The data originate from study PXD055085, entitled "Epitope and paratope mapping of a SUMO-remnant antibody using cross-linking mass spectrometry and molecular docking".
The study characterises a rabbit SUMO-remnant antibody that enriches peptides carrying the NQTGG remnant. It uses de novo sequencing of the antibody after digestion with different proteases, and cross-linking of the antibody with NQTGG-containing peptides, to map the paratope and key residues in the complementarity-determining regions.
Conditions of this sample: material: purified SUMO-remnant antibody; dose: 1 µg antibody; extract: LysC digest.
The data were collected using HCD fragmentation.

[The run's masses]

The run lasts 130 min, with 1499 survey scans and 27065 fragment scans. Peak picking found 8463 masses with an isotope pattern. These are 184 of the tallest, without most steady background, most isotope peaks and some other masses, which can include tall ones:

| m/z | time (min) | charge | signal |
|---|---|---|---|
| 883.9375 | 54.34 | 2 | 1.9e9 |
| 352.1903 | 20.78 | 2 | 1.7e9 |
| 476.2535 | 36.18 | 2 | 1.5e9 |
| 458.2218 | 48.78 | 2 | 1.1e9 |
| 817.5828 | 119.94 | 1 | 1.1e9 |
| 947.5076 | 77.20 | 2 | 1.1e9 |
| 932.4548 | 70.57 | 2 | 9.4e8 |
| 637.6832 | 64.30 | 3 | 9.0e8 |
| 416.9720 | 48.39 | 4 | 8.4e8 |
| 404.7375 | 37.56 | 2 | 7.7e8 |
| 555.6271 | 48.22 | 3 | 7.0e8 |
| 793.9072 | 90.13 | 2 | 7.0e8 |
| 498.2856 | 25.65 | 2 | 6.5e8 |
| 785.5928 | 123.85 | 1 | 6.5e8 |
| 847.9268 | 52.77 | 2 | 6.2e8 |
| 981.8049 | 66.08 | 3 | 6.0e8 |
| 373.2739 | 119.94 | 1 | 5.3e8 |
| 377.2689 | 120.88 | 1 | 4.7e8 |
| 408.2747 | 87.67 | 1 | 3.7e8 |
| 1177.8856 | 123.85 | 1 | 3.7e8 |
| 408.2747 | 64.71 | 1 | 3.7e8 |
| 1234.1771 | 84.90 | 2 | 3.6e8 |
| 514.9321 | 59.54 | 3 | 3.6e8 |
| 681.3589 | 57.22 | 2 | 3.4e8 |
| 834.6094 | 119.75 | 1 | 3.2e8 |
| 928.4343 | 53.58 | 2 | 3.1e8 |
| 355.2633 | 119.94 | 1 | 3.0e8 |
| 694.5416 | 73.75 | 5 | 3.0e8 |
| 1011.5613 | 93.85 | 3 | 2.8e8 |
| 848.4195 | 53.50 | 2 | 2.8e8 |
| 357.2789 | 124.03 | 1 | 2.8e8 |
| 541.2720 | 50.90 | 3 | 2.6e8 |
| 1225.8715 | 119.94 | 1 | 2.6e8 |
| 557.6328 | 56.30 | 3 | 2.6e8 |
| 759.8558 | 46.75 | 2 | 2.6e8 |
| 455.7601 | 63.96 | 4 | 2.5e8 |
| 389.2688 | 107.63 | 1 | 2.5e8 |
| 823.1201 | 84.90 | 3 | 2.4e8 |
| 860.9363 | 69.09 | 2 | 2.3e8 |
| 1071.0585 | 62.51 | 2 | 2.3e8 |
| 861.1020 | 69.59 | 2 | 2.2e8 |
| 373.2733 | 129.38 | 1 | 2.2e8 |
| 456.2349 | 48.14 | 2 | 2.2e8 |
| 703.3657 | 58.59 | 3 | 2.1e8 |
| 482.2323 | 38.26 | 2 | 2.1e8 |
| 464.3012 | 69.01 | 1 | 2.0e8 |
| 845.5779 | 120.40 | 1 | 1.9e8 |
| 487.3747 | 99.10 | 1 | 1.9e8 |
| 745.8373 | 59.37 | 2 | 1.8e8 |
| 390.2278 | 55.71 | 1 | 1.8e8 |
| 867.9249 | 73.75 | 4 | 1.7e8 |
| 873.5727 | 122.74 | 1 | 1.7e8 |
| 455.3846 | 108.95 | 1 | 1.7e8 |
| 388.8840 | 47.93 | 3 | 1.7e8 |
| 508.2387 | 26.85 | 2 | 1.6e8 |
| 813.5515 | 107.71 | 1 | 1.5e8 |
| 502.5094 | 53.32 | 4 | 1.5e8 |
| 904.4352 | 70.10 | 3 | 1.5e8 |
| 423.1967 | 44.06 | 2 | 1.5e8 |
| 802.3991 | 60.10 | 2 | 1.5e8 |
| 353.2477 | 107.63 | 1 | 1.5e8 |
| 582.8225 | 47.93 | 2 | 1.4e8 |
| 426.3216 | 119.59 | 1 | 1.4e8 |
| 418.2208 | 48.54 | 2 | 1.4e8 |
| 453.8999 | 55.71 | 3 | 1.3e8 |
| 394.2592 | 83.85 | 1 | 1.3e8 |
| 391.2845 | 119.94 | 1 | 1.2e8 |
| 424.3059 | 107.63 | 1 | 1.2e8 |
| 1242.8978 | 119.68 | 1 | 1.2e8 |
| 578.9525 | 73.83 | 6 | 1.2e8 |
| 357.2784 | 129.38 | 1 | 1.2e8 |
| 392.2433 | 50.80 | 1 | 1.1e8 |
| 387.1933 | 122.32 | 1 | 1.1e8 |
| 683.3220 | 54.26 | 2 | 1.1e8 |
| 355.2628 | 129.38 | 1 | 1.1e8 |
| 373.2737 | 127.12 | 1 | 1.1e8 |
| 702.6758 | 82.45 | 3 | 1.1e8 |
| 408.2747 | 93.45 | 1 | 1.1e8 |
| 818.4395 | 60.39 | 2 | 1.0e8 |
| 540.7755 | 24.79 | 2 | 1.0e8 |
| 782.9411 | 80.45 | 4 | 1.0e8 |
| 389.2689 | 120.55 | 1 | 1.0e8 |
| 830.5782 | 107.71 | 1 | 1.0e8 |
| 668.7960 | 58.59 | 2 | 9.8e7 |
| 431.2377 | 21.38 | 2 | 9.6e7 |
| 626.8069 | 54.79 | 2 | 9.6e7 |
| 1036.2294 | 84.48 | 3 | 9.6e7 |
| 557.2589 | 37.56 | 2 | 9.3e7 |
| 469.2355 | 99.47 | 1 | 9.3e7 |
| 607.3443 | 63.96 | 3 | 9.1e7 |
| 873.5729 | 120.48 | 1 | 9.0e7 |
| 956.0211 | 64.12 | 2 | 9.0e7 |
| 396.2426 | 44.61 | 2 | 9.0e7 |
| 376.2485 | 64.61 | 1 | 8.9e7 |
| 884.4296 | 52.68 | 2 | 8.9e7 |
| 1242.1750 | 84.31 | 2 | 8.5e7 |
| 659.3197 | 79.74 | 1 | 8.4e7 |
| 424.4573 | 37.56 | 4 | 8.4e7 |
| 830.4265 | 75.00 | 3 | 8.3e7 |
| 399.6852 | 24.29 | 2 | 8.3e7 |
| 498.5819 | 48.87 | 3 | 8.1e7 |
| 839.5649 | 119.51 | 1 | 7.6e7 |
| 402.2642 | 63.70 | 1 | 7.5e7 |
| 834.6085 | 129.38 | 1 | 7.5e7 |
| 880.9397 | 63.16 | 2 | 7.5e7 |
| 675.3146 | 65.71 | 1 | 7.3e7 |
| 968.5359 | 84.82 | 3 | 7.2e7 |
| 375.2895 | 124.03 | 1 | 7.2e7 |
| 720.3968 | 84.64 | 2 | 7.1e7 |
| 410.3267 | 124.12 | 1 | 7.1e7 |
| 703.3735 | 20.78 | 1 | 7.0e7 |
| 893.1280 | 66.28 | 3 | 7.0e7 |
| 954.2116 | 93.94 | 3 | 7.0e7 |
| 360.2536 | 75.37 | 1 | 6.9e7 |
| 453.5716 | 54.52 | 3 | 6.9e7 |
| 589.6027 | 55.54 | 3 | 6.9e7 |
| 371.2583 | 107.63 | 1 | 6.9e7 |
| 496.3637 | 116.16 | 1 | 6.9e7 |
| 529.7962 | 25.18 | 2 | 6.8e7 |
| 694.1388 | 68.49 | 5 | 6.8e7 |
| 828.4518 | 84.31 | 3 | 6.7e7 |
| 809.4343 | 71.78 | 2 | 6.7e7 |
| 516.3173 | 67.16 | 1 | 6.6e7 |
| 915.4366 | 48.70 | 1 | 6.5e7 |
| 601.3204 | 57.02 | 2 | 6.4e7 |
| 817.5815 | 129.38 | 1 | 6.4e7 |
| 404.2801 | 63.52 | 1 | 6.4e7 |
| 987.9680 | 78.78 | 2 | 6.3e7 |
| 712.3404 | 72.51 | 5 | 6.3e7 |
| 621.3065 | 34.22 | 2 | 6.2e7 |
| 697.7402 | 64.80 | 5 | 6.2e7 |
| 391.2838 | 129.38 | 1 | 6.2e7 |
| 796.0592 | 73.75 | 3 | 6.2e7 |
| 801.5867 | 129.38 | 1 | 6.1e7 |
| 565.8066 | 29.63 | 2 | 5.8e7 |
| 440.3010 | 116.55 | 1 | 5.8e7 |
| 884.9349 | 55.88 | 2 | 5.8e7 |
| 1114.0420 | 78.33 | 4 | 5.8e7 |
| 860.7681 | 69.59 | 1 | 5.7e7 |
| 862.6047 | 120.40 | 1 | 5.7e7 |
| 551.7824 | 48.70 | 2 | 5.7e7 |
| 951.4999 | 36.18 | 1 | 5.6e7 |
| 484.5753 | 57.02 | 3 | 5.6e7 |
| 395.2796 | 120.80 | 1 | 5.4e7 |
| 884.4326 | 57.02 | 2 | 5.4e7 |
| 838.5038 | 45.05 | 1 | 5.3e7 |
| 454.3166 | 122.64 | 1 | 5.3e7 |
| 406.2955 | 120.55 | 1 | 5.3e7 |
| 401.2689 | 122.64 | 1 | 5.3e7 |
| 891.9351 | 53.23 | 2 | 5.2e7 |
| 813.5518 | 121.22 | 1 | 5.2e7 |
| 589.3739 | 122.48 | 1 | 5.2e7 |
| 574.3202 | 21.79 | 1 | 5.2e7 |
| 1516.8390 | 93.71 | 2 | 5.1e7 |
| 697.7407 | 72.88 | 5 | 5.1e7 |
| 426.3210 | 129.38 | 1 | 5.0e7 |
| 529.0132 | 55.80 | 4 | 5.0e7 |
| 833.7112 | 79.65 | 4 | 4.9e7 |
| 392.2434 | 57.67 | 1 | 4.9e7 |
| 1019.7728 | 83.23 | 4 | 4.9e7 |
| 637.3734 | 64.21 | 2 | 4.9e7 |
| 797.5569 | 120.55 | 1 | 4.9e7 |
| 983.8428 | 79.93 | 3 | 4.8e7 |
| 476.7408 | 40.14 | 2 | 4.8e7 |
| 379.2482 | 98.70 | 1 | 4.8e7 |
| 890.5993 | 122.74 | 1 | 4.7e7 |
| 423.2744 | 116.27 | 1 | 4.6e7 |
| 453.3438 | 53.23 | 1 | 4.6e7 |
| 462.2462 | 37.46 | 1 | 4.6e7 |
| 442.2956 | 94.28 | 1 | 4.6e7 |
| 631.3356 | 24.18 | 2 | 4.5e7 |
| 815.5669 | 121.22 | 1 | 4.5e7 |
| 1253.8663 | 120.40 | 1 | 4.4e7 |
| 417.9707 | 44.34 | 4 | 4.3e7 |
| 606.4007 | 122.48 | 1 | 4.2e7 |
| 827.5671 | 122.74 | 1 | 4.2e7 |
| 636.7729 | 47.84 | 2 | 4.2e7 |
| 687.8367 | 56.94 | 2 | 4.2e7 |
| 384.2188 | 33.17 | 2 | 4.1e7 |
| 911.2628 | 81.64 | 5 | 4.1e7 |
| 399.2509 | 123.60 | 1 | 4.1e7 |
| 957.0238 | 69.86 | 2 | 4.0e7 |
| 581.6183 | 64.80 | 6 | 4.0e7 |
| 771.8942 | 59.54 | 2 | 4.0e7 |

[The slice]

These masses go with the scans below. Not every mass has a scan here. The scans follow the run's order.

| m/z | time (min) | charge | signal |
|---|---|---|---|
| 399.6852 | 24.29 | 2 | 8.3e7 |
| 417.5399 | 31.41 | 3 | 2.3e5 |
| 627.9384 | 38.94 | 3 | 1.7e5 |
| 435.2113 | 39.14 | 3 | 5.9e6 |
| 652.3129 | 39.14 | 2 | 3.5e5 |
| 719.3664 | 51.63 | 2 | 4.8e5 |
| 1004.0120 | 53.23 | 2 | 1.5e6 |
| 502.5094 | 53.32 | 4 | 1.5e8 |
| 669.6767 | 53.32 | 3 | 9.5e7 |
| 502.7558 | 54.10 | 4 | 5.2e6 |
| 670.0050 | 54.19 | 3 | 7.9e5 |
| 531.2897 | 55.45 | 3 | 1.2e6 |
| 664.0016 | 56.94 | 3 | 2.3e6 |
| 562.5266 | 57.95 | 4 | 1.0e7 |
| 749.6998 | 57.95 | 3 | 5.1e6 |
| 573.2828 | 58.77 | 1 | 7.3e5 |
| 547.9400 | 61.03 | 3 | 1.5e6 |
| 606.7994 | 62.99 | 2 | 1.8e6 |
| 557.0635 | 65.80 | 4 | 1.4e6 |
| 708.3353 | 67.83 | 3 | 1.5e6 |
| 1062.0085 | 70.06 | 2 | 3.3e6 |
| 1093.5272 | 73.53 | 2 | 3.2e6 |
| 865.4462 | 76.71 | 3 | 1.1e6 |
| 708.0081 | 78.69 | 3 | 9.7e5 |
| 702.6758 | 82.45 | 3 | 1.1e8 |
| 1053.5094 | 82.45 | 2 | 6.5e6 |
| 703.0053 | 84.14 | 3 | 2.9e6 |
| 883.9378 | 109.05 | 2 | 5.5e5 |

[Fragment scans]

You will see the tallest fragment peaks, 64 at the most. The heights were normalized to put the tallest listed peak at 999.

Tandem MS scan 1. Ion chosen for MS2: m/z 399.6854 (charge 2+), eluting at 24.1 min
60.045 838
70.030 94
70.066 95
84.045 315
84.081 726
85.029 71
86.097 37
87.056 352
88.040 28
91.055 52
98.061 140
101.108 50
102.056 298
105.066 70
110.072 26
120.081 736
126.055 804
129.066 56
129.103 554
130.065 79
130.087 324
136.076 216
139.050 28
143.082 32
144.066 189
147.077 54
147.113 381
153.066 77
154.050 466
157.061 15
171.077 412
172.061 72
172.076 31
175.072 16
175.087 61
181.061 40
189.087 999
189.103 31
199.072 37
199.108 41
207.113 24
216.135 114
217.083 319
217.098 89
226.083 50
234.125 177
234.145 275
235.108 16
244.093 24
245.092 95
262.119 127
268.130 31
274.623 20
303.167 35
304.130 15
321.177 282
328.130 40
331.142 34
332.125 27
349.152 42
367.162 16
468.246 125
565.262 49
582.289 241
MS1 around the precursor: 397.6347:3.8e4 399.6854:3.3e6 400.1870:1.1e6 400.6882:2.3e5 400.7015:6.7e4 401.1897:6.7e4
Rank 1: SENFSSK, probability 98%
Assignments: 60.045 is a1; 84.045 is immonium E-H2O; 84.081 is immonium K-NH3; 87.056 is immonium N; 101.108 is immonium K; 102.056 is immonium E; 120.081 is immonium F; 129.103 is y1-H2O; 130.087 is y1-NH3; 147.077 is int(SS-CO); 147.113 is y1; 157.061 is int(SS-H2O); 175.072 is int(SS); 189.087 is a2; 199.072 is b2-H2O; 207.113 is int(FS-CO); 216.135 is y2-H2O; 217.083 is b2; 217.098 is int(FS-H2O); 226.083 is int(EN-H2O); 234.125 is int(NF-CO); 234.145 is y2; 235.108 is int(FS); 244.093 is int(EN); 262.119 is int(NF); 303.167 is y3-H2O; 321.177 is y3; 331.142 is int(NFS-H2O); 349.152 is int(NFS); 468.246 is y4; 565.262 is y5-NH3; 582.289 is y5

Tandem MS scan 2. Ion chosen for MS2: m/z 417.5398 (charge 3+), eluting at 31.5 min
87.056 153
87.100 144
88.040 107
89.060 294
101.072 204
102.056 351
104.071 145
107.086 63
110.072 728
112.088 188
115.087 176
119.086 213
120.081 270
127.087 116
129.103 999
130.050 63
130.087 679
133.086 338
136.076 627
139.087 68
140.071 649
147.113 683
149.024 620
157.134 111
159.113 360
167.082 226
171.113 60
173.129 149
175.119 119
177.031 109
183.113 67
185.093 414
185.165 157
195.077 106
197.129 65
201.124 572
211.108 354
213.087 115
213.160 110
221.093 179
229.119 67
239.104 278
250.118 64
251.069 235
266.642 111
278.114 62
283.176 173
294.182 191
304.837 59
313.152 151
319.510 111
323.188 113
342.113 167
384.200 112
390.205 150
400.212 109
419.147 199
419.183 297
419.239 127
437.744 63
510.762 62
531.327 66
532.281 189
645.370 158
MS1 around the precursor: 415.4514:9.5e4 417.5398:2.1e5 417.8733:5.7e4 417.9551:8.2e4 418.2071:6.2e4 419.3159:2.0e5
Rank 1: ETM(+15.99)DLNERVK, probability 65%
Assignments: 87.056 is immonium N; 88.040 is immonium D; 102.056 is a1; 112.088 is immonium R-NH3; 129.103 is y1-H2O; 130.087 is y1-NH3; 147.113 is y1; 213.087 is b2-H2O; 323.188 is y5^2; 510.762 is y8^2; 531.327 is y4; 645.370 is y5

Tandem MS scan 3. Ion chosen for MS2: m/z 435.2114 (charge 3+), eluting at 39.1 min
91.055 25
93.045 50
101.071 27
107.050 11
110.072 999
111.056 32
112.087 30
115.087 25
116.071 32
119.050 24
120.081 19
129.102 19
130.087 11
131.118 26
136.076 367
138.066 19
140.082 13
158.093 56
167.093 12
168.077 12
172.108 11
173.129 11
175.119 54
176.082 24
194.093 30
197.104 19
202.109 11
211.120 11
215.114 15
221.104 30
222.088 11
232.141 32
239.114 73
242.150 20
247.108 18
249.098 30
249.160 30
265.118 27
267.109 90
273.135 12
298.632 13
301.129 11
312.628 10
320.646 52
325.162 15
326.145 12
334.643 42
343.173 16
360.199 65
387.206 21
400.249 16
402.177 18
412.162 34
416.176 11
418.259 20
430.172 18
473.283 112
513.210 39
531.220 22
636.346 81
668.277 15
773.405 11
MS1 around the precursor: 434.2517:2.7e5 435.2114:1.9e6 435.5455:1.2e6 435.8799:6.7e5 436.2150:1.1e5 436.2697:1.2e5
Rank 1: HEYTHYLQGR, probability 99%
Assignments: 101.071 is immonium Q; 110.072 is immonium H; 112.087 is immonium R-NH3; 136.076 is immonium Y; 158.093 is y1-NH3; 175.119 is y1; 215.114 is y2-NH3; 232.141 is y2; 239.114 is a2; 242.150 is int(LQ); 247.108 is int(YT-H2O); 249.098 is b2-H2O; 265.118 is int(YT); 267.109 is b2; 273.135 is int(HY-CO); 301.129 is int(HY); 334.643 is b5^2; 343.173 is y3-NH3; 360.199 is y3; 387.206 is y6^2; 402.177 is a3; 412.162 is b3-H2O; 416.176 is b6^2; 430.172 is b3; 473.283 is y4; 513.210 is b4-H2O; 531.220 is b4; 636.346 is y5; 668.277 is b5; 773.405 is y6

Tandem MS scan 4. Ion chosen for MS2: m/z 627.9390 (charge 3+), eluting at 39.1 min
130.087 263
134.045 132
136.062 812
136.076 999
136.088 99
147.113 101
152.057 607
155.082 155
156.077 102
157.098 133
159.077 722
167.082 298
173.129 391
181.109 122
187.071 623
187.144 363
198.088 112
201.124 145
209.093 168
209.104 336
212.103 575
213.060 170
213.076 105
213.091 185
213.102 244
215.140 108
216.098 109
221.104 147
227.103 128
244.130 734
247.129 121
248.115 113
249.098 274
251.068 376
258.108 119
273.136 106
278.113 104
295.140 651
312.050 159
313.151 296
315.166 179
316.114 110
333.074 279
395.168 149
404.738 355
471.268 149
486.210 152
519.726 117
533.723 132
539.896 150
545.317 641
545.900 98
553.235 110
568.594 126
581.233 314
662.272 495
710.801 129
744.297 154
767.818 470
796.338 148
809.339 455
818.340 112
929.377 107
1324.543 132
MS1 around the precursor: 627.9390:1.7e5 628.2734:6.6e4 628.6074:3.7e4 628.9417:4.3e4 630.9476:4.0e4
Rank 1: DAEQHYNAHAGEPNTLD, probability 99%
Assignments: 134.045 is y1; 136.076 is immonium Y; 159.077 is a2; 187.071 is b2; 247.129 is y2; 258.108 is int(AGE); 295.140 is int(PNT-H2O); 313.151 is int(PNT); 316.114 is b3; 395.168 is int(EQH); 486.210 is int(HYNA); 533.723 is b9^2; 553.235 is a5; 581.233 is b5; 662.272 is b12^2; 710.801 is b13^2; 744.297 is b6; 767.818 is b14^2; 809.339 is b15-H2O^2; 818.340 is b15^2; 929.377 is b8

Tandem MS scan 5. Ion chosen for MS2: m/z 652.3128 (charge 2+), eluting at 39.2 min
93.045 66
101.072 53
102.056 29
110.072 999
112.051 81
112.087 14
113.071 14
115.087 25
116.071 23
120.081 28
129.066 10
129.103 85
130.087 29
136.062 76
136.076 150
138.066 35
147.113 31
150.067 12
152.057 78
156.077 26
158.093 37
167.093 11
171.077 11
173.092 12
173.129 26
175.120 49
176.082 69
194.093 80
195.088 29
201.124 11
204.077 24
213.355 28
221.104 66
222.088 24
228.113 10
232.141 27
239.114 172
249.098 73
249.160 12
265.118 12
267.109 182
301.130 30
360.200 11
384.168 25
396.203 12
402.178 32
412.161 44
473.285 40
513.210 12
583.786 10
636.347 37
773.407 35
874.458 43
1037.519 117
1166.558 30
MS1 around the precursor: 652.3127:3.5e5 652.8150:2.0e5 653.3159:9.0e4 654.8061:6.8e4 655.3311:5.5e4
Same neutral mass as scan 3, at another charge and at about the same time. Shared peaks include that scan's b2, y1, y2, y3, y4, y5 and y6.
Rank 1: HEYTHYLQGR, probability 99%
Assignments: 101.072 is immonium Q; 102.056 is immonium E; 110.072 is immonium H; 112.087 is immonium R-NH3; 136.076 is immonium Y; 158.093 is y1-NH3; 175.120 is y1; 232.141 is y2; 239.114 is a2; 249.098 is b2-H2O; 265.118 is int(YT); 267.109 is b2; 301.130 is int(HY); 360.200 is y3; 402.178 is a3; 412.161 is b3-H2O; 473.285 is y4; 513.210 is b4-H2O; 583.786 is y9^2; 636.347 is y5; 773.407 is y6; 874.458 is y7; 1037.519 is y8; 1166.558 is y9

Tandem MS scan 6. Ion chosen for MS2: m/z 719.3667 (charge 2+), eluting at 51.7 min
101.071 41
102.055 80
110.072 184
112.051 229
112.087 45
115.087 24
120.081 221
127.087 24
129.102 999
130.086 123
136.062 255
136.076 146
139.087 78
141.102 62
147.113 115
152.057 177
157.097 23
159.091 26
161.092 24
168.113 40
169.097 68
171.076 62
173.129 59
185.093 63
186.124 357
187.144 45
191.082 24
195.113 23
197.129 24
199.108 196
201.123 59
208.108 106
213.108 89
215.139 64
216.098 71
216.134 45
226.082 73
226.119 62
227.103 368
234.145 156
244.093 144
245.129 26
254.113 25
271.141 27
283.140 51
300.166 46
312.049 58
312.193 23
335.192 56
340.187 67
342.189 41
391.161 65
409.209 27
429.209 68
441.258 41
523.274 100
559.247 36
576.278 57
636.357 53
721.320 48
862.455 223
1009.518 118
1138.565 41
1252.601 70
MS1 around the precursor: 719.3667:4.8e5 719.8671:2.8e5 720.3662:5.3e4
Rank 1: GKNEFPEISTTSK, probability 99%
Assignments: 102.055 is immonium E; 120.081 is immonium F; 129.102 is y1-H2O; 130.086 is y1-NH3; 147.113 is y1; 168.113 is b2-H2O; 169.097 is b2-NH3; 186.124 is b2; 216.134 is y2-H2O; 234.145 is y2; 283.140 is b3-NH3; 300.166 is b3; 335.192 is y3; 340.187 is int(PEI); 391.161 is int(NEF); 429.209 is b4; 523.274 is y5; 559.247 is b5-NH3; 576.278 is b5; 636.357 is y6; 862.455 is y8; 1009.518 is y9; 1138.565 is y10; 1252.601 is y11

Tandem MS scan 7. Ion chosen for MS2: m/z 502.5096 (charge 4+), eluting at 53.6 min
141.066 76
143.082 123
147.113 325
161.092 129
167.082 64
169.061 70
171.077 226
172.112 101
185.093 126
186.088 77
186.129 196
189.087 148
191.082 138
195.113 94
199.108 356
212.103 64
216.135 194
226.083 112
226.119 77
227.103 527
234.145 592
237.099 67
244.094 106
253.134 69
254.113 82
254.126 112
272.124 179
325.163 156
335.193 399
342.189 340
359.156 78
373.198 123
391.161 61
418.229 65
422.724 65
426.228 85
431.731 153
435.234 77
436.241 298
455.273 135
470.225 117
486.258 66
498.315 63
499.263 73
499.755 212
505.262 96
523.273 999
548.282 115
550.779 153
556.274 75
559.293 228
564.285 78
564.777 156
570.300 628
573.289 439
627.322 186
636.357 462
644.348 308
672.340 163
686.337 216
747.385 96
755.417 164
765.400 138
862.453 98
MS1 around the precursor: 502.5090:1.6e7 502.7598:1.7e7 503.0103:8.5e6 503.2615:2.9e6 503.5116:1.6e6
Against scan 6, this peptide measures about 569.29 Da heavier. Shared peaks include scan 6's y1, y2, y3, y5, y6 and y8. Shifted by that mass: scan 6's b2 to 755.417 (b7 here).
Rank 1: ANRLDGKNEFPEISTTSK, probability 99%
Assignments: 147.113 is y1; 161.092 is int(ST-CO); 169.061 is b2-NH3; 171.077 is int(ST-H2O); 186.088 is b2; 189.087 is int(ST); 199.108 is int(PE-CO); 216.135 is y2-H2O; 226.083 is int(NE-H2O); 227.103 is int(PE); 234.145 is y2; 244.094 is int(NE); 253.134 is y5-H2O^2; 325.163 is b3-NH3; 335.193 is y3; 342.189 is b3; 391.161 is int(NEF); 418.229 is y4-H2O; 422.724 is y8-H2O^2; 426.228 is b8-H2O^2; 431.731 is y8^2; 435.234 is b8^2; 436.241 is y4; 455.273 is b4; 499.263 is int(NRLD); 499.755 is b9^2; 505.262 is y9^2; 523.273 is y5; 564.285 is b10-H2O^2; 564.777 is b10-NH3^2; 570.300 is b5; 573.289 is b10^2; 627.322 is b6; 636.357 is y6; 686.337 is b12^2; 747.385 is y7-H2O; 755.417 is b7; 765.400 is y7; 862.453 is y8

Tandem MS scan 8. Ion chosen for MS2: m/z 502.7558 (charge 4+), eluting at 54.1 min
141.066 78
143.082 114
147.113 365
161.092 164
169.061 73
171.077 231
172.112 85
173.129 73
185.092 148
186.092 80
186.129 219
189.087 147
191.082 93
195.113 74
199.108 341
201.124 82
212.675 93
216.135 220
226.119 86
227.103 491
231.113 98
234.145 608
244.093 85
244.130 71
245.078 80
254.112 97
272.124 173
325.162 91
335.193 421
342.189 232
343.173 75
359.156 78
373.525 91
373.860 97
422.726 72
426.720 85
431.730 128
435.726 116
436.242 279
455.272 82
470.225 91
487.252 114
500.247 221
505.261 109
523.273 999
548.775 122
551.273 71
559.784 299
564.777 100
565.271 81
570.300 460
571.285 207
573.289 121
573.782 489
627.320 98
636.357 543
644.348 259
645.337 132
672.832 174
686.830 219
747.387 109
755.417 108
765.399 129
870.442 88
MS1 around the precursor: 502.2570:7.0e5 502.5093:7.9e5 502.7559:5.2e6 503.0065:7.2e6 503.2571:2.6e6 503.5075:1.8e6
Compared with scan 7, the neutral mass is about 0.98 Da heavier. Shared peaks include scan 7's y2, y3, y4, y5, y6, y7, y8^2 and y9^2. Shifted by that mass, divided by the ion's charge: that scan's b8^2 to 435.726, b9^2 to 500.247, b10^2 to 573.782, b12^2 to 686.830.
Rank 1: ANRLDGKN(+0.98)EFPEISTTSK, probability 99%
Assignments: 147.113 is y1; 161.092 is int(ST-CO); 169.061 is b2-NH3; 171.077 is int(ST-H2O); 173.129 is int(IS-CO); 189.087 is int(ST); 199.108 is int(PE-CO); 201.124 is int(IS); 216.135 is y2-H2O; 227.103 is int(PE); 234.145 is y2; 244.130 is int(KN(+0.98)); 245.078 is int(N(+0.98)E); 325.162 is b3-NH3; 335.193 is y3; 342.189 is b3; 422.726 is y8-H2O^2; 426.720 is b8-H2O^2; 431.730 is y8^2; 435.726 is b8^2; 436.242 is y4; 455.272 is b4; 487.252 is int(FPEI); 500.247 is b9^2; 505.261 is y9^2; 523.273 is y5; 564.777 is b10-H2O^2; 565.271 is b10-NH3^2; 570.300 is b5; 573.782 is b10^2; 627.320 is b6; 636.357 is y6; 686.830 is b12^2; 747.387 is y7-H2O; 755.417 is b7; 765.399 is y7; 870.442 is b8

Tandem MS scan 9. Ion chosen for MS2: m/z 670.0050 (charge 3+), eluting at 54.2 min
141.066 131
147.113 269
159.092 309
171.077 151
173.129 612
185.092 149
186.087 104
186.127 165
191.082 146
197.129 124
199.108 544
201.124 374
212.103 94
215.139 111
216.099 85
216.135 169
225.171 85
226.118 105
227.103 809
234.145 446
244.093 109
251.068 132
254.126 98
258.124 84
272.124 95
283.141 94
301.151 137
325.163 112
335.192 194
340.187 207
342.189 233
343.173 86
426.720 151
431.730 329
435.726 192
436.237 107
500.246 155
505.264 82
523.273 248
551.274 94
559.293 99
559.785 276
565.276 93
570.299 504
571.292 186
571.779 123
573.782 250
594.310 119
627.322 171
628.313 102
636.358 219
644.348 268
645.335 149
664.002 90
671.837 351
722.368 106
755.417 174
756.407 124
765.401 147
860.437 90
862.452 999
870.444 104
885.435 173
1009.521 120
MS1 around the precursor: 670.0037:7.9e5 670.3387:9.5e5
The same neutral mass as scan 8, at another charge and at about the same time. Recurring here: that scan's y2, y3, y4, y5, y6, y7, y8^2 and y9^2.
Rank 1: ANRLDGKN(+0.98)EFPEISTTSK, probability 98%
Assignments: 147.113 is y1; 173.129 is int(IS-CO); 186.087 is b2; 199.108 is int(PE-CO); 201.124 is int(IS); 216.135 is y2-H2O; 227.103 is int(PE); 234.145 is y2; 301.151 is int(DGK); 325.163 is b3-NH3; 335.192 is y3; 340.187 is int(PEI); 342.189 is b3; 426.720 is b8-H2O^2; 431.730 is y8^2; 435.726 is b8^2; 436.237 is y4; 500.246 is b9^2; 505.264 is y9^2; 523.273 is y5; 570.299 is b5; 573.782 is b10^2; 627.322 is b6; 636.358 is y6; 664.002 is prec-H2O^3; 755.417 is b7; 765.401 is y7; 862.452 is y8; 870.444 is b8; 1009.521 is y9

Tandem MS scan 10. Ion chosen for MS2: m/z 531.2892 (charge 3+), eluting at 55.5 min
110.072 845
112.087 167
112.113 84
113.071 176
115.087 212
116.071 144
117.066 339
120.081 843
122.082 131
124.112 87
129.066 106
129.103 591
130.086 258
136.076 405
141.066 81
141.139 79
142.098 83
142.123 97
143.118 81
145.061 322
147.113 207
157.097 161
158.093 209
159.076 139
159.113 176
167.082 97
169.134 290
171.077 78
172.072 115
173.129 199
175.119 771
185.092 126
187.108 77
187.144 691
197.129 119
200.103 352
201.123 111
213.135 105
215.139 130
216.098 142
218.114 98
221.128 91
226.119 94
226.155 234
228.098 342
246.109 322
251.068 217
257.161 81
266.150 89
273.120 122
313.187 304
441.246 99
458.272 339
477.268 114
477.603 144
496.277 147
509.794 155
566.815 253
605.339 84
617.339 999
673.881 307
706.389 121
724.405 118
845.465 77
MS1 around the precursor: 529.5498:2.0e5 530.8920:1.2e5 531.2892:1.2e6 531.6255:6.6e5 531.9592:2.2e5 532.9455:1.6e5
Rank 1: SGTLTNGVRTFPSVR, probability 99%
Assignments: 112.087 is immonium R-NH3; 117.066 is a2; 120.081 is immonium F; 129.103 is int(GV-CO); 141.066 is int(GT-H2O); 145.061 is b2; 157.097 is int(GV); 158.093 is y1-NH3; 159.076 is int(GT); 159.113 is int(SV-CO); 167.082 is int(PS-H2O); 172.072 is int(NG); 175.119 is y1; 185.092 is int(PS); 187.108 is int(SV); 187.144 is int(TL-CO); 197.129 is int(TL-H2O); 215.139 is int(TL); 216.098 is int(TN); 218.114 is a3; 221.128 is y4-NH3^2; 228.098 is b3-H2O; 246.109 is b3; 257.161 is y2-NH3; 273.120 is int(TNG); 441.246 is y4-NH3; 458.272 is y4; 509.794 is y9^2; 566.815 is y10^2; 605.339 is y5; 617.339 is y11^2; 673.881 is y12^2; 706.389 is y6; 724.405 is y13^2; 845.465 is y7-NH3

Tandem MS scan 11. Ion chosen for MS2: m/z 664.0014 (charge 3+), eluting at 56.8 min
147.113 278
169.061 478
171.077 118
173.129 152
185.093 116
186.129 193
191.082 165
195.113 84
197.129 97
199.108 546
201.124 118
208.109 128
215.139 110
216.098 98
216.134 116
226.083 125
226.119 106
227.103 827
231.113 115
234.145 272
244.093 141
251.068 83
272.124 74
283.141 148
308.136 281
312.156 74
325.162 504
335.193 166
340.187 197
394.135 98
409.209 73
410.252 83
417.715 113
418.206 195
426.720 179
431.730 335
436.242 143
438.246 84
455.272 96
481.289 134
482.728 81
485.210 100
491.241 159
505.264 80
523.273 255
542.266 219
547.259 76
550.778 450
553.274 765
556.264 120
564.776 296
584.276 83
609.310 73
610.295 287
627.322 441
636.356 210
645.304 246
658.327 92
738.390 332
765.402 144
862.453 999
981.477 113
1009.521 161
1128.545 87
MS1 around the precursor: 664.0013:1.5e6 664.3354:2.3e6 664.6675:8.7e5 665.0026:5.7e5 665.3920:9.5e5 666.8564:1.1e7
Rank 1: unidentified

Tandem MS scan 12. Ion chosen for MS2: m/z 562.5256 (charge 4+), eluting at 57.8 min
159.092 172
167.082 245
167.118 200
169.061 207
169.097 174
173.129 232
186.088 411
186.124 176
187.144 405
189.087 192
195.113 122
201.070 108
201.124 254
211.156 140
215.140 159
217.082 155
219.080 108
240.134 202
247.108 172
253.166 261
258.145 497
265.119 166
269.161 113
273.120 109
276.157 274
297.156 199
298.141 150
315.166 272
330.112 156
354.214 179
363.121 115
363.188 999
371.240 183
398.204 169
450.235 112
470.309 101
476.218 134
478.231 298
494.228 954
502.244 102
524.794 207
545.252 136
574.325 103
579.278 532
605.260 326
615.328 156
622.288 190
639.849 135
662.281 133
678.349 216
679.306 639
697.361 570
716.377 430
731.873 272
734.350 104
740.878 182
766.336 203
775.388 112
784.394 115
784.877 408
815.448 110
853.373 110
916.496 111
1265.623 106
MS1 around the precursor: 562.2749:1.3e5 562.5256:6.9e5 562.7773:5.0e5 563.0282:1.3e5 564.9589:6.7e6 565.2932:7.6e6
Rank 1: KGEYTVTLRVMDSSGQMSEK with an M+1 precursor, probability 99%
Assignments: 169.097 is b2-NH3; 173.129 is int(TV-CO); 186.088 is int(GQ); 186.124 is b2; 187.144 is int(TL-CO); 189.087 is int(SE-CO); 201.070 is int(MS-H2O); 201.124 is int(TV); 215.140 is int(TL); 217.082 is int(SE); 219.080 is int(MS); 247.108 is int(YT-H2O); 258.145 is y2-H2O; 265.119 is int(YT); 273.120 is int(SGQ); 276.157 is y2; 297.156 is b3-H2O; 298.141 is b3-NH3; 315.166 is b3; 363.188 is y3; 371.240 is int(TLR); 450.235 is a4; 470.309 is int(VTLR); 476.218 is y4-H2O; 478.231 is b4; 494.228 is y4; 502.244 is int(RVMD); 524.794 is b9^2; 574.325 is b10^2; 579.278 is b5; 605.260 is y5-NH3; 622.288 is y5; 639.849 is b11^2; 662.281 is y6-NH3; 678.349 is b6; 679.306 is y6; 697.361 is b12^2; 731.873 is b13-H2O^2; 734.350 is y13^2; 740.878 is b13^2; 766.336 is y7; 775.388 is b14-H2O^2; 784.394 is b14^2; 784.877 is y14^2; 853.373 is y8

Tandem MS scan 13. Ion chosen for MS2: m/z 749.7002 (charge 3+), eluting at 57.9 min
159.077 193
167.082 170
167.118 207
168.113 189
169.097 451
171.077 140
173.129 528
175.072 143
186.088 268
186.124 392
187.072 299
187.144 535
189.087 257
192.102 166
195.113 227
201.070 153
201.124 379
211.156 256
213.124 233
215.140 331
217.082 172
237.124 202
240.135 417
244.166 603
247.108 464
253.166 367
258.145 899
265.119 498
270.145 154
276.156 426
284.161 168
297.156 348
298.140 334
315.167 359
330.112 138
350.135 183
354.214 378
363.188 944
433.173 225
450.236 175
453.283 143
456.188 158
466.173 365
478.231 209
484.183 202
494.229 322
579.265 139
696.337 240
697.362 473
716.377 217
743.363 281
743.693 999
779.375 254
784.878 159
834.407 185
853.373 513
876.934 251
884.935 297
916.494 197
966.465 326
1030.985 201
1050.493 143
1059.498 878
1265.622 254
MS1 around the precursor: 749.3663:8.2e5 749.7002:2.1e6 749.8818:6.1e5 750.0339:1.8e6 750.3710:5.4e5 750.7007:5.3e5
Rank 1: KGEYTVTLRVMDSSGQMSEK with an M+1 precursor, probability 99%
Assignments: 159.077 is int(GE-CO); 168.113 is b2-H2O; 169.097 is b2-NH3; 173.129 is int(TV-CO); 175.072 is int(SS); 186.088 is int(GQ); 186.124 is b2; 187.072 is int(GE); 187.144 is int(TL-CO); 189.087 is int(SE-CO); 201.124 is int(TV); 215.140 is int(TL); 217.082 is int(SE); 237.124 is int(YT-CO); 247.108 is int(YT-H2O); 258.145 is y2-H2O; 265.119 is int(YT); 276.156 is y2; 297.156 is b3-H2O; 298.140 is b3-NH3; 315.167 is b3; 350.135 is int(GEY); 363.188 is y3; 433.173 is int(VMDS); 450.236 is a4; 478.231 is b4; 494.229 is y4; 697.362 is b12^2; 743.363 is prec-H2O^3; 743.693 is prec-NH3^3; 784.878 is y14^2; 834.407 is y15^2; 853.373 is y8; 876.934 is b16^2; 884.935 is y16^2; 966.465 is y17^2; 1030.985 is y18^2; 1050.493 is b19^2; 1059.498 is y19^2

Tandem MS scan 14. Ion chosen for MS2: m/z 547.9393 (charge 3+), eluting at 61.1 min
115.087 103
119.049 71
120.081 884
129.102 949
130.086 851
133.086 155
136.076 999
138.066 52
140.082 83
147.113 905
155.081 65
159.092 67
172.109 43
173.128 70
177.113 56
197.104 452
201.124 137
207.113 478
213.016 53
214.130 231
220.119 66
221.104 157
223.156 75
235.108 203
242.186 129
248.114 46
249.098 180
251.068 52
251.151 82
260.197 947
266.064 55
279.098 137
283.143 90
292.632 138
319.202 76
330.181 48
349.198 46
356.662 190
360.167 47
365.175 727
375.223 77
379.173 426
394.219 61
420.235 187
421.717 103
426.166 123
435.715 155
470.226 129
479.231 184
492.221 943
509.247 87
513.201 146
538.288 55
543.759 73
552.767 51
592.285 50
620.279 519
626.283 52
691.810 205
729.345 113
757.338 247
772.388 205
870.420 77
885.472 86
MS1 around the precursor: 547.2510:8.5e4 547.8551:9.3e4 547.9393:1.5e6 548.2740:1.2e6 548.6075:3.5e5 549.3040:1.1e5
Rank 1: GRYDQHLSFYDLK, probability 99%
Assignments: 120.081 is immonium F; 129.102 is y1-H2O; 130.086 is y1-NH3; 136.076 is immonium Y; 147.113 is y1; 173.128 is int(LS-CO); 197.104 is b2-NH3; 201.124 is int(LS); 207.113 is int(SF-CO); 214.130 is b2; 223.156 is int(HL-CO); 235.108 is int(SF); 242.186 is y2-H2O; 251.151 is int(HL); 260.197 is y2; 279.098 is int(YD); 349.198 is a3; 360.167 is b3-NH3; 375.223 is y3; 379.173 is b6^2; 426.166 is int(FYD); 435.715 is b7^2; 470.226 is b8-H2O^2; 479.231 is b8^2; 492.221 is b4; 513.201 is int(SFYD); 538.288 is y4; 543.759 is b9-H2O^2; 552.767 is b9^2; 592.285 is a5; 620.279 is b5; 691.810 is b11^2; 729.345 is a6; 757.338 is b6; 772.388 is y6; 870.420 is b7; 885.472 is y7

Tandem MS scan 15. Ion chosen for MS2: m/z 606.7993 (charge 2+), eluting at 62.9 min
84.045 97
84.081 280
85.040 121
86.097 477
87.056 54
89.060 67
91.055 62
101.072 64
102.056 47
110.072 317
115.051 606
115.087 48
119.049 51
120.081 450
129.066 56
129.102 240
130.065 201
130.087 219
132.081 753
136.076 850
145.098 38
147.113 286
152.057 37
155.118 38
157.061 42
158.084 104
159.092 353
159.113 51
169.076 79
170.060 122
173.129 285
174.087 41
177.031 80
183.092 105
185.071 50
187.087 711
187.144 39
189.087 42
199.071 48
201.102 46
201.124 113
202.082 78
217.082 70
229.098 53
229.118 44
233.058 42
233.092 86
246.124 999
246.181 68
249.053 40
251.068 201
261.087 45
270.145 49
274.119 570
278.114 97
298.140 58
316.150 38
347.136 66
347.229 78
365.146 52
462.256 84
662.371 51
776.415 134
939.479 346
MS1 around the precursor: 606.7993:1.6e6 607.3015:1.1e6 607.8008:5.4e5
Rank 1: SWYNSIDTVK, probability 99%
Assignments: 84.081 is immonium K-NH3; 86.097 is immonium L/I; 87.056 is immonium N; 129.102 is y1-H2O; 130.087 is y1-NH3; 136.076 is immonium Y; 147.113 is y1; 159.092 is immonium W; 173.129 is int(SI-CO); 174.087 is int(NS-CO); 189.087 is int(DT-CO); 199.071 is int(DT-H2O); 201.124 is int(SI); 202.082 is int(NS); 217.082 is int(DT); 229.118 is int(ID); 246.124 is a2; 246.181 is y2; 274.119 is b2; 278.114 is int(YN); 298.140 is int(SID-H2O); 316.150 is int(SID); 347.136 is int(YNS-H2O); 347.229 is y3; 365.146 is int(YNS); 462.256 is y4; 662.371 is y6; 776.415 is y7; 939.479 is y8

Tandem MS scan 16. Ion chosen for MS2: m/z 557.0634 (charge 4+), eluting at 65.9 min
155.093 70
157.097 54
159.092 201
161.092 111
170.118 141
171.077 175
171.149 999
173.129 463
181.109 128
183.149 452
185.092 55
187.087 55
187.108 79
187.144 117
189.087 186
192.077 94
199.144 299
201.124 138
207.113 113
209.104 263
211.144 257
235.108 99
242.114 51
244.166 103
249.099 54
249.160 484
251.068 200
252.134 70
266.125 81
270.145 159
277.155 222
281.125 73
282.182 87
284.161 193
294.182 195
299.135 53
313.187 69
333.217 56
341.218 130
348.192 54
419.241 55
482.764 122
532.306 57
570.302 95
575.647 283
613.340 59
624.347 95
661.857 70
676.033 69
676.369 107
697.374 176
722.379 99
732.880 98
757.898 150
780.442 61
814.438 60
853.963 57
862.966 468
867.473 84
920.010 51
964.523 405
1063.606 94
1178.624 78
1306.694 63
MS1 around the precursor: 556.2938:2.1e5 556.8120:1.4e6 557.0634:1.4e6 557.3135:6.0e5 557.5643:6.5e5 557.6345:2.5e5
Rank 1: VVSTLPIAHQDWLRGKEFK with an M+1 precursor, probability 99%
Assignments: 159.092 is immonium W; 171.149 is a2; 199.144 is b2; 277.155 is y2-NH3; 282.182 is int(PIA); 294.182 is y2; 419.241 is int(PIAH); 532.306 is y8^2; 575.647 is y14^3; 613.340 is y15^3; 676.033 is y17^3; 676.369 is y17^3 M+1; 722.379 is y11^2; 757.898 is y12^2; 814.438 is y13^2; 853.963 is y14-H2O^2; 862.966 is y14^2; 1063.606 is y8; 1178.624 is y9; 1306.694 is y10

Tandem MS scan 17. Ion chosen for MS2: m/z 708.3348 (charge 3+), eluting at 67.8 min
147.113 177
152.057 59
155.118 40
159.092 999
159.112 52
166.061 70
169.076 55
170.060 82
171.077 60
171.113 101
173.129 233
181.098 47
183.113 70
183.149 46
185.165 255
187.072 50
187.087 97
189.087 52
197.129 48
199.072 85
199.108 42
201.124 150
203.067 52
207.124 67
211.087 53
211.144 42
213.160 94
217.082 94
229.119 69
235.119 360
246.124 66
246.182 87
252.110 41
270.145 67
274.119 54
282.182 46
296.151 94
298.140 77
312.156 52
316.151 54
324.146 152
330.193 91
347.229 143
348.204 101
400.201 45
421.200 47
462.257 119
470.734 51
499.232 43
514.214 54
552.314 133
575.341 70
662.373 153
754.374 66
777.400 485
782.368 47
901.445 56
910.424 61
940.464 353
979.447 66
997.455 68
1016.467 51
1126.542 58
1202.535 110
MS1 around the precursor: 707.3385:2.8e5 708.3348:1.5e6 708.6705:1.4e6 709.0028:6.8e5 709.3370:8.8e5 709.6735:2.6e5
Compared with scan 15, this peptide measures about 910.40 Da heavier. Recurring here: that scan's y1, y2, y3, y4 and y6.
Rank 1: IPHWTM(+15.99)QSWYN(+0.98)SIDTVK, probability 98%
Assignments: 147.113 is y1; 159.092 is immonium W; 173.129 is int(SI-CO); 183.113 is int(SI-H2O); 183.149 is a2; 189.087 is int(DT-CO); 199.072 is int(DT-H2O); 201.124 is int(SI); 203.067 is int(N(+0.98)S); 207.124 is int(PH-CO); 211.144 is b2; 217.082 is int(DT); 229.119 is int(ID); 235.119 is int(PH); 246.124 is int(SW-CO); 246.182 is y2; 274.119 is int(SW); 296.151 is int(HW-CO); 298.140 is int(N(+0.98)SI-H2O); 316.151 is int(N(+0.98)SI); 324.146 is int(HW); 330.193 is b3-H2O; 347.229 is y3; 348.204 is b3; 421.200 is int(PHW); 462.257 is y4; 470.734 is y8^2; 499.232 is b8^2; 575.341 is y5; 662.373 is y6; 754.374 is a6; 777.400 is y7; 782.368 is b6; 910.424 is b7; 940.464 is y8; 979.447 is b8-H2O; 997.455 is b8; 1126.542 is y9

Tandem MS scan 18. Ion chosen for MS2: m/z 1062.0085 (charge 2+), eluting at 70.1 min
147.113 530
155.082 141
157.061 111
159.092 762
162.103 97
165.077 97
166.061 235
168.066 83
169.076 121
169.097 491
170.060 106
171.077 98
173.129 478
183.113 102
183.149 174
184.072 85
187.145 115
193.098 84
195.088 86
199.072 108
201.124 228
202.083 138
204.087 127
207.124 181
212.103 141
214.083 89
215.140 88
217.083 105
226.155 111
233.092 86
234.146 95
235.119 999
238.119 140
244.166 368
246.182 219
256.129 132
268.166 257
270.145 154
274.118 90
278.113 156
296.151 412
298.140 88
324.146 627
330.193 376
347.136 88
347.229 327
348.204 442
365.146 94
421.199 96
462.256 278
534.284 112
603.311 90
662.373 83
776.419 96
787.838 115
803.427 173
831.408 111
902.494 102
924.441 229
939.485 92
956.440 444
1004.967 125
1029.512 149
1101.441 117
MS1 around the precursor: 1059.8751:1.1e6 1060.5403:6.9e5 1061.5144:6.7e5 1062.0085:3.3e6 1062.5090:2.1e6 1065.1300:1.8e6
Rank 1: IPHWTM(+15.99)QSWYNSIDTVK with an M+1 precursor, probability 99%
Assignments: 147.113 is y1; 159.092 is immonium W; 183.149 is a2; 246.182 is y2; 330.193 is b3-H2O; 347.136 is int(YNS-H2O); 347.229 is y3; 348.204 is b3; 365.146 is int(YNS); 421.199 is int(PHW); 462.256 is y4; 534.284 is b4; 662.373 is y6; 776.419 is y7; 924.441 is y15-CH4SO^2; 939.485 is y8; 956.440 is y15^2; 1004.967 is y16^2; 1029.512 is prec-CH4SO^2

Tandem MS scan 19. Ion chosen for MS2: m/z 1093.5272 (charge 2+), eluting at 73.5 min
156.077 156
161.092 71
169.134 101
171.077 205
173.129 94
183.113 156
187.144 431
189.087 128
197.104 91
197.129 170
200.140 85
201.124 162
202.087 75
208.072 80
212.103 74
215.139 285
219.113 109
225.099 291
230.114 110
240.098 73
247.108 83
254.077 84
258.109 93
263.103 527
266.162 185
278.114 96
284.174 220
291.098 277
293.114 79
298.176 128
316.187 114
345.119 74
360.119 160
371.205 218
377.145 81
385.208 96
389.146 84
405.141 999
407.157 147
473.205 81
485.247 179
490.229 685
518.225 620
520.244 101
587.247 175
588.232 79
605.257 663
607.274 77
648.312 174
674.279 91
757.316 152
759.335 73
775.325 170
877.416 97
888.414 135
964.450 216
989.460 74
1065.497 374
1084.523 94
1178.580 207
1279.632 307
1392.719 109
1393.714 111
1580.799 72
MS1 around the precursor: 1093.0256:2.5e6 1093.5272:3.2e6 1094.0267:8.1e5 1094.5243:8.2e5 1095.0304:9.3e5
Rank 1: not identified

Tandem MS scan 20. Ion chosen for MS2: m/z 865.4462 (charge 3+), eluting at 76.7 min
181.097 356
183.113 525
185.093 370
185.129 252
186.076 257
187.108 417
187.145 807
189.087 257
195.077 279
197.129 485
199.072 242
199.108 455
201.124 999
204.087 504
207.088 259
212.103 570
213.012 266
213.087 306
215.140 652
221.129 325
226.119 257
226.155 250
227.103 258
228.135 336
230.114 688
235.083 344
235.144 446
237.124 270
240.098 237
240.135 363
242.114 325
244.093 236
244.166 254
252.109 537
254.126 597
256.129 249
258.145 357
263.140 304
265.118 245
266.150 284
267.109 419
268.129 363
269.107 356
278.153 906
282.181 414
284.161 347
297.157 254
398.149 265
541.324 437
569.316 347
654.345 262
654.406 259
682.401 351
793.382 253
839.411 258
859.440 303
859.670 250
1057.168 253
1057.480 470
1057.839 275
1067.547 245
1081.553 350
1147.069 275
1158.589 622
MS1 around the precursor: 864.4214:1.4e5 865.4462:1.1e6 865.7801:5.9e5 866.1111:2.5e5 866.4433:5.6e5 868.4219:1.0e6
Rank 1: NRVQAIINALQESGRTYTANDMK with an M+1 precursor, probability 60%
Assignments: 254.126 is b2-NH3; 278.153 is y2; 541.324 is a5; 569.316 is b5; 654.406 is a6; 682.401 is b6; 859.440 is prec-NH3^3; 1158.589 is b21^2

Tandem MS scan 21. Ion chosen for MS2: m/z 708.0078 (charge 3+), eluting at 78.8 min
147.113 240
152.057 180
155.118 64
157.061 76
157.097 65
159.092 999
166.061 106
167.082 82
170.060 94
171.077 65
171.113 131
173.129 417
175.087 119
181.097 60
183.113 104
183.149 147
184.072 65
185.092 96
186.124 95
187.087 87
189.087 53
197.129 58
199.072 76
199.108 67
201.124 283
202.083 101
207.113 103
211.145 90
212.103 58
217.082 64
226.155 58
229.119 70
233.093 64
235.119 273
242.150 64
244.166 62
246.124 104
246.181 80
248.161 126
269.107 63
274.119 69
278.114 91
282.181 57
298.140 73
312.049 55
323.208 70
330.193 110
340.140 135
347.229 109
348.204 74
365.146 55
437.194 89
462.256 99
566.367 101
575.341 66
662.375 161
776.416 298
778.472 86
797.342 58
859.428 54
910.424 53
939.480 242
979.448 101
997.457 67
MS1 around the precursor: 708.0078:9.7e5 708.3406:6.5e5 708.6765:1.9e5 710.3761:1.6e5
Relative to scan 17, this peptide measures about 0.98 Da lighter. Recurring here: scan 17's b7, b8, y1, y2, y3, y4, y5 and y6. Moved by the same mass: that scan's y7 to 776.416, y8 to 939.480.
Rank 1: IPHWTM(+15.99)QSWYNSIDTVK, probability 95%
Assignments: 147.113 is y1; 159.092 is immonium W; 183.149 is a2; 211.145 is b2; 246.181 is y2; 330.193 is b3-H2O; 347.229 is y3; 348.204 is b3; 365.146 is int(YNS); 462.256 is y4; 575.341 is y5; 662.375 is y6; 776.416 is y7; 797.342 is int(PHWTM(+15.99)Q); 910.424 is b7; 939.480 is y8; 979.448 is b8-H2O; 997.457 is b8

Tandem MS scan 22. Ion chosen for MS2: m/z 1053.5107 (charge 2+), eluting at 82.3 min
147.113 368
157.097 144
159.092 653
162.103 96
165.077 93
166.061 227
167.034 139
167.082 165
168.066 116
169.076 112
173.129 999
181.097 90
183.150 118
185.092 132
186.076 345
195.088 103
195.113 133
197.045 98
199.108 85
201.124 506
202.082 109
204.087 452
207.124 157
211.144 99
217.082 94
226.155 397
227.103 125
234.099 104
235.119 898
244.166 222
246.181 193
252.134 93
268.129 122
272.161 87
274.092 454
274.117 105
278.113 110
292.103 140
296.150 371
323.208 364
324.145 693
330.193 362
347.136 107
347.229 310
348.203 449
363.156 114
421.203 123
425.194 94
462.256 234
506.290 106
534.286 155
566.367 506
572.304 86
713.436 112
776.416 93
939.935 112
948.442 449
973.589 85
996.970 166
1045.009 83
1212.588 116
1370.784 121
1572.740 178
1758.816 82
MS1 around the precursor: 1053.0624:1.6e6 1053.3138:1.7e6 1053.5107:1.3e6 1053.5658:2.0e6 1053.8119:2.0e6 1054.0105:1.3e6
Compared with scan 21, this peptide measures about 15.99 Da lighter. Shared peaks include scan 21's b2, b3, y1, y2, y3, y4 and y7.
Rank 1: IPHWTMQSWYNSIDTVK, probability 99%
Assignments: 147.113 is y1; 159.092 is immonium W; 183.150 is a2; 211.144 is b2; 246.181 is y2; 330.193 is b3-H2O; 347.136 is int(MQS); 347.229 is y3; 348.203 is b3; 425.194 is int(HWT); 462.256 is y4; 506.290 is a4; 534.286 is b4; 776.416 is y7; 939.935 is y15-NH3^2; 948.442 is y15^2; 996.970 is y16^2; 1212.588 is y10; 1572.740 is y13; 1758.816 is y14

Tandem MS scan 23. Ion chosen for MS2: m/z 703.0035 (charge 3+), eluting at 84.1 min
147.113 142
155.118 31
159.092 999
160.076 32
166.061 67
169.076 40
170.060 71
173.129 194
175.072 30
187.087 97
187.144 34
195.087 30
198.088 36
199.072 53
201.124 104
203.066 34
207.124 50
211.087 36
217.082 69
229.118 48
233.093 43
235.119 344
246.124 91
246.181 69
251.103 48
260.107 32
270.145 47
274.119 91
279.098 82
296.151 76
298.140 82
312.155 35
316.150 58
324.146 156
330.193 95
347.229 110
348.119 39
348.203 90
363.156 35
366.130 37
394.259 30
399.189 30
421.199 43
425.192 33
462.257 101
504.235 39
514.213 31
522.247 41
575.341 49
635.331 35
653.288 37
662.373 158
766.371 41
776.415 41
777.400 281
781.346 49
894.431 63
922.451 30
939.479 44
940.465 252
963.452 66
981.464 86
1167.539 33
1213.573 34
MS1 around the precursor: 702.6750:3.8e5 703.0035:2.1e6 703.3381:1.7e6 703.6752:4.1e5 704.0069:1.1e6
Against scan 22, the neutral mass is about 0.98 Da heavier. The peaks in common include scan 22's b3, y1, y2, y3 and y4. Shifted by that mass: that scan's y7 to 777.400, y10 to 1213.573.
Rank 1: IPHWTMQSWYN(+0.98)SIDTVK, probability 98%
Assignments: 147.113 is y1; 159.092 is immonium W; 173.129 is int(SI-CO); 175.072 is int(N(+0.98)S-CO); 199.072 is int(DT-H2O); 201.124 is int(SI); 203.066 is int(N(+0.98)S); 207.124 is int(PH-CO); 217.082 is int(DT); 229.118 is int(ID); 235.119 is int(PH); 246.124 is int(SW-CO); 246.181 is y2; 251.103 is int(YN(+0.98)-CO); 260.107 is int(MQ); 274.119 is int(SW); 279.098 is int(YN(+0.98)); 296.151 is int(HW-CO); 298.140 is int(N(+0.98)SI-H2O); 316.150 is int(N(+0.98)SI); 324.146 is int(HW); 330.193 is b3-H2O; 347.229 is y3; 348.119 is int(YN(+0.98)S-H2O); 348.203 is b3; 366.130 is int(YN(+0.98)S); 421.199 is int(PHW); 425.192 is int(HWT); 462.257 is y4; 522.247 is int(PHWT); 575.341 is y5; 635.331 is b5; 653.288 is int(PHWTM); 662.373 is y6; 766.371 is b6; 777.400 is y7; 781.346 is int(PHWTMQ); 894.431 is b7; 922.451 is y8-H2O; 940.465 is y8; 963.452 is b8-H2O; 981.464 is b8; 1167.539 is b9; 1213.573 is y10

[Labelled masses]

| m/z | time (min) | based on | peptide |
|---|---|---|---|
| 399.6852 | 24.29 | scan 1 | SENFSSK |
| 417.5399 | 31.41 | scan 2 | ETM(+15.99)DLNERVK (uncertain) |
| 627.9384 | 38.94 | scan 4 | DAEQHYNAHAGEPNTLD |
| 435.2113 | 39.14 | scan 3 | HEYTHYLQGR |
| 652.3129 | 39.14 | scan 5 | HEYTHYLQGR |
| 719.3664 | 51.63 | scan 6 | GKNEFPEISTTSK |
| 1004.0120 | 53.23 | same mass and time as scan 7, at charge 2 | ANRLDGKNEFPEISTTSK |
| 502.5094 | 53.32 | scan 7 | ANRLDGKNEFPEISTTSK |
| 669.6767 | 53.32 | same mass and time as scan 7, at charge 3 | ANRLDGKNEFPEISTTSK |
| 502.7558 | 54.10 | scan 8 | ANRLDGKN(+0.98)EFPEISTTSK |
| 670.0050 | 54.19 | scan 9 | ANRLDGKN(+0.98)EFPEISTTSK |
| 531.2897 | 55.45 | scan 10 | SGTLTNGVRTFPSVR |
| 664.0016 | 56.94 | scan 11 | unknown |
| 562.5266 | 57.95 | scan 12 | KGEYTVTLRVMDSSGQMSEK with an M+1 precursor |
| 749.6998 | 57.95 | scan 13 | KGEYTVTLRVMDSSGQMSEK with an M+1 precursor |
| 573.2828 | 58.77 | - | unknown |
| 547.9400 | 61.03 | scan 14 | GRYDQHLSFYDLK |
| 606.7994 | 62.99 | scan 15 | SWYNSIDTVK |
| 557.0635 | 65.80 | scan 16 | VVSTLPIAHQDWLRGKEFK with an M+1 precursor |
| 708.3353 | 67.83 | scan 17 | IPHWTM(+15.99)QSWYN(+0.98)SIDTVK |
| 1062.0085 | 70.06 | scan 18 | IPHWTM(+15.99)QSWYNSIDTVK with an M+1 precursor |
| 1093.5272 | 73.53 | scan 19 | unknown |
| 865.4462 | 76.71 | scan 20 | NRVQAIINALQESGRTYTANDMK with an M+1 precursor (uncertain) |
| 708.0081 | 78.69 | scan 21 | IPHWTM(+15.99)QSWYNSIDTVK |
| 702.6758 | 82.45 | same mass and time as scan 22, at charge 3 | IPHWTMQSWYNSIDTVK |
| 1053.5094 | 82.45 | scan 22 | IPHWTMQSWYNSIDTVK |
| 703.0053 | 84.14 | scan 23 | IPHWTMQSWYN(+0.98)SIDTVK |
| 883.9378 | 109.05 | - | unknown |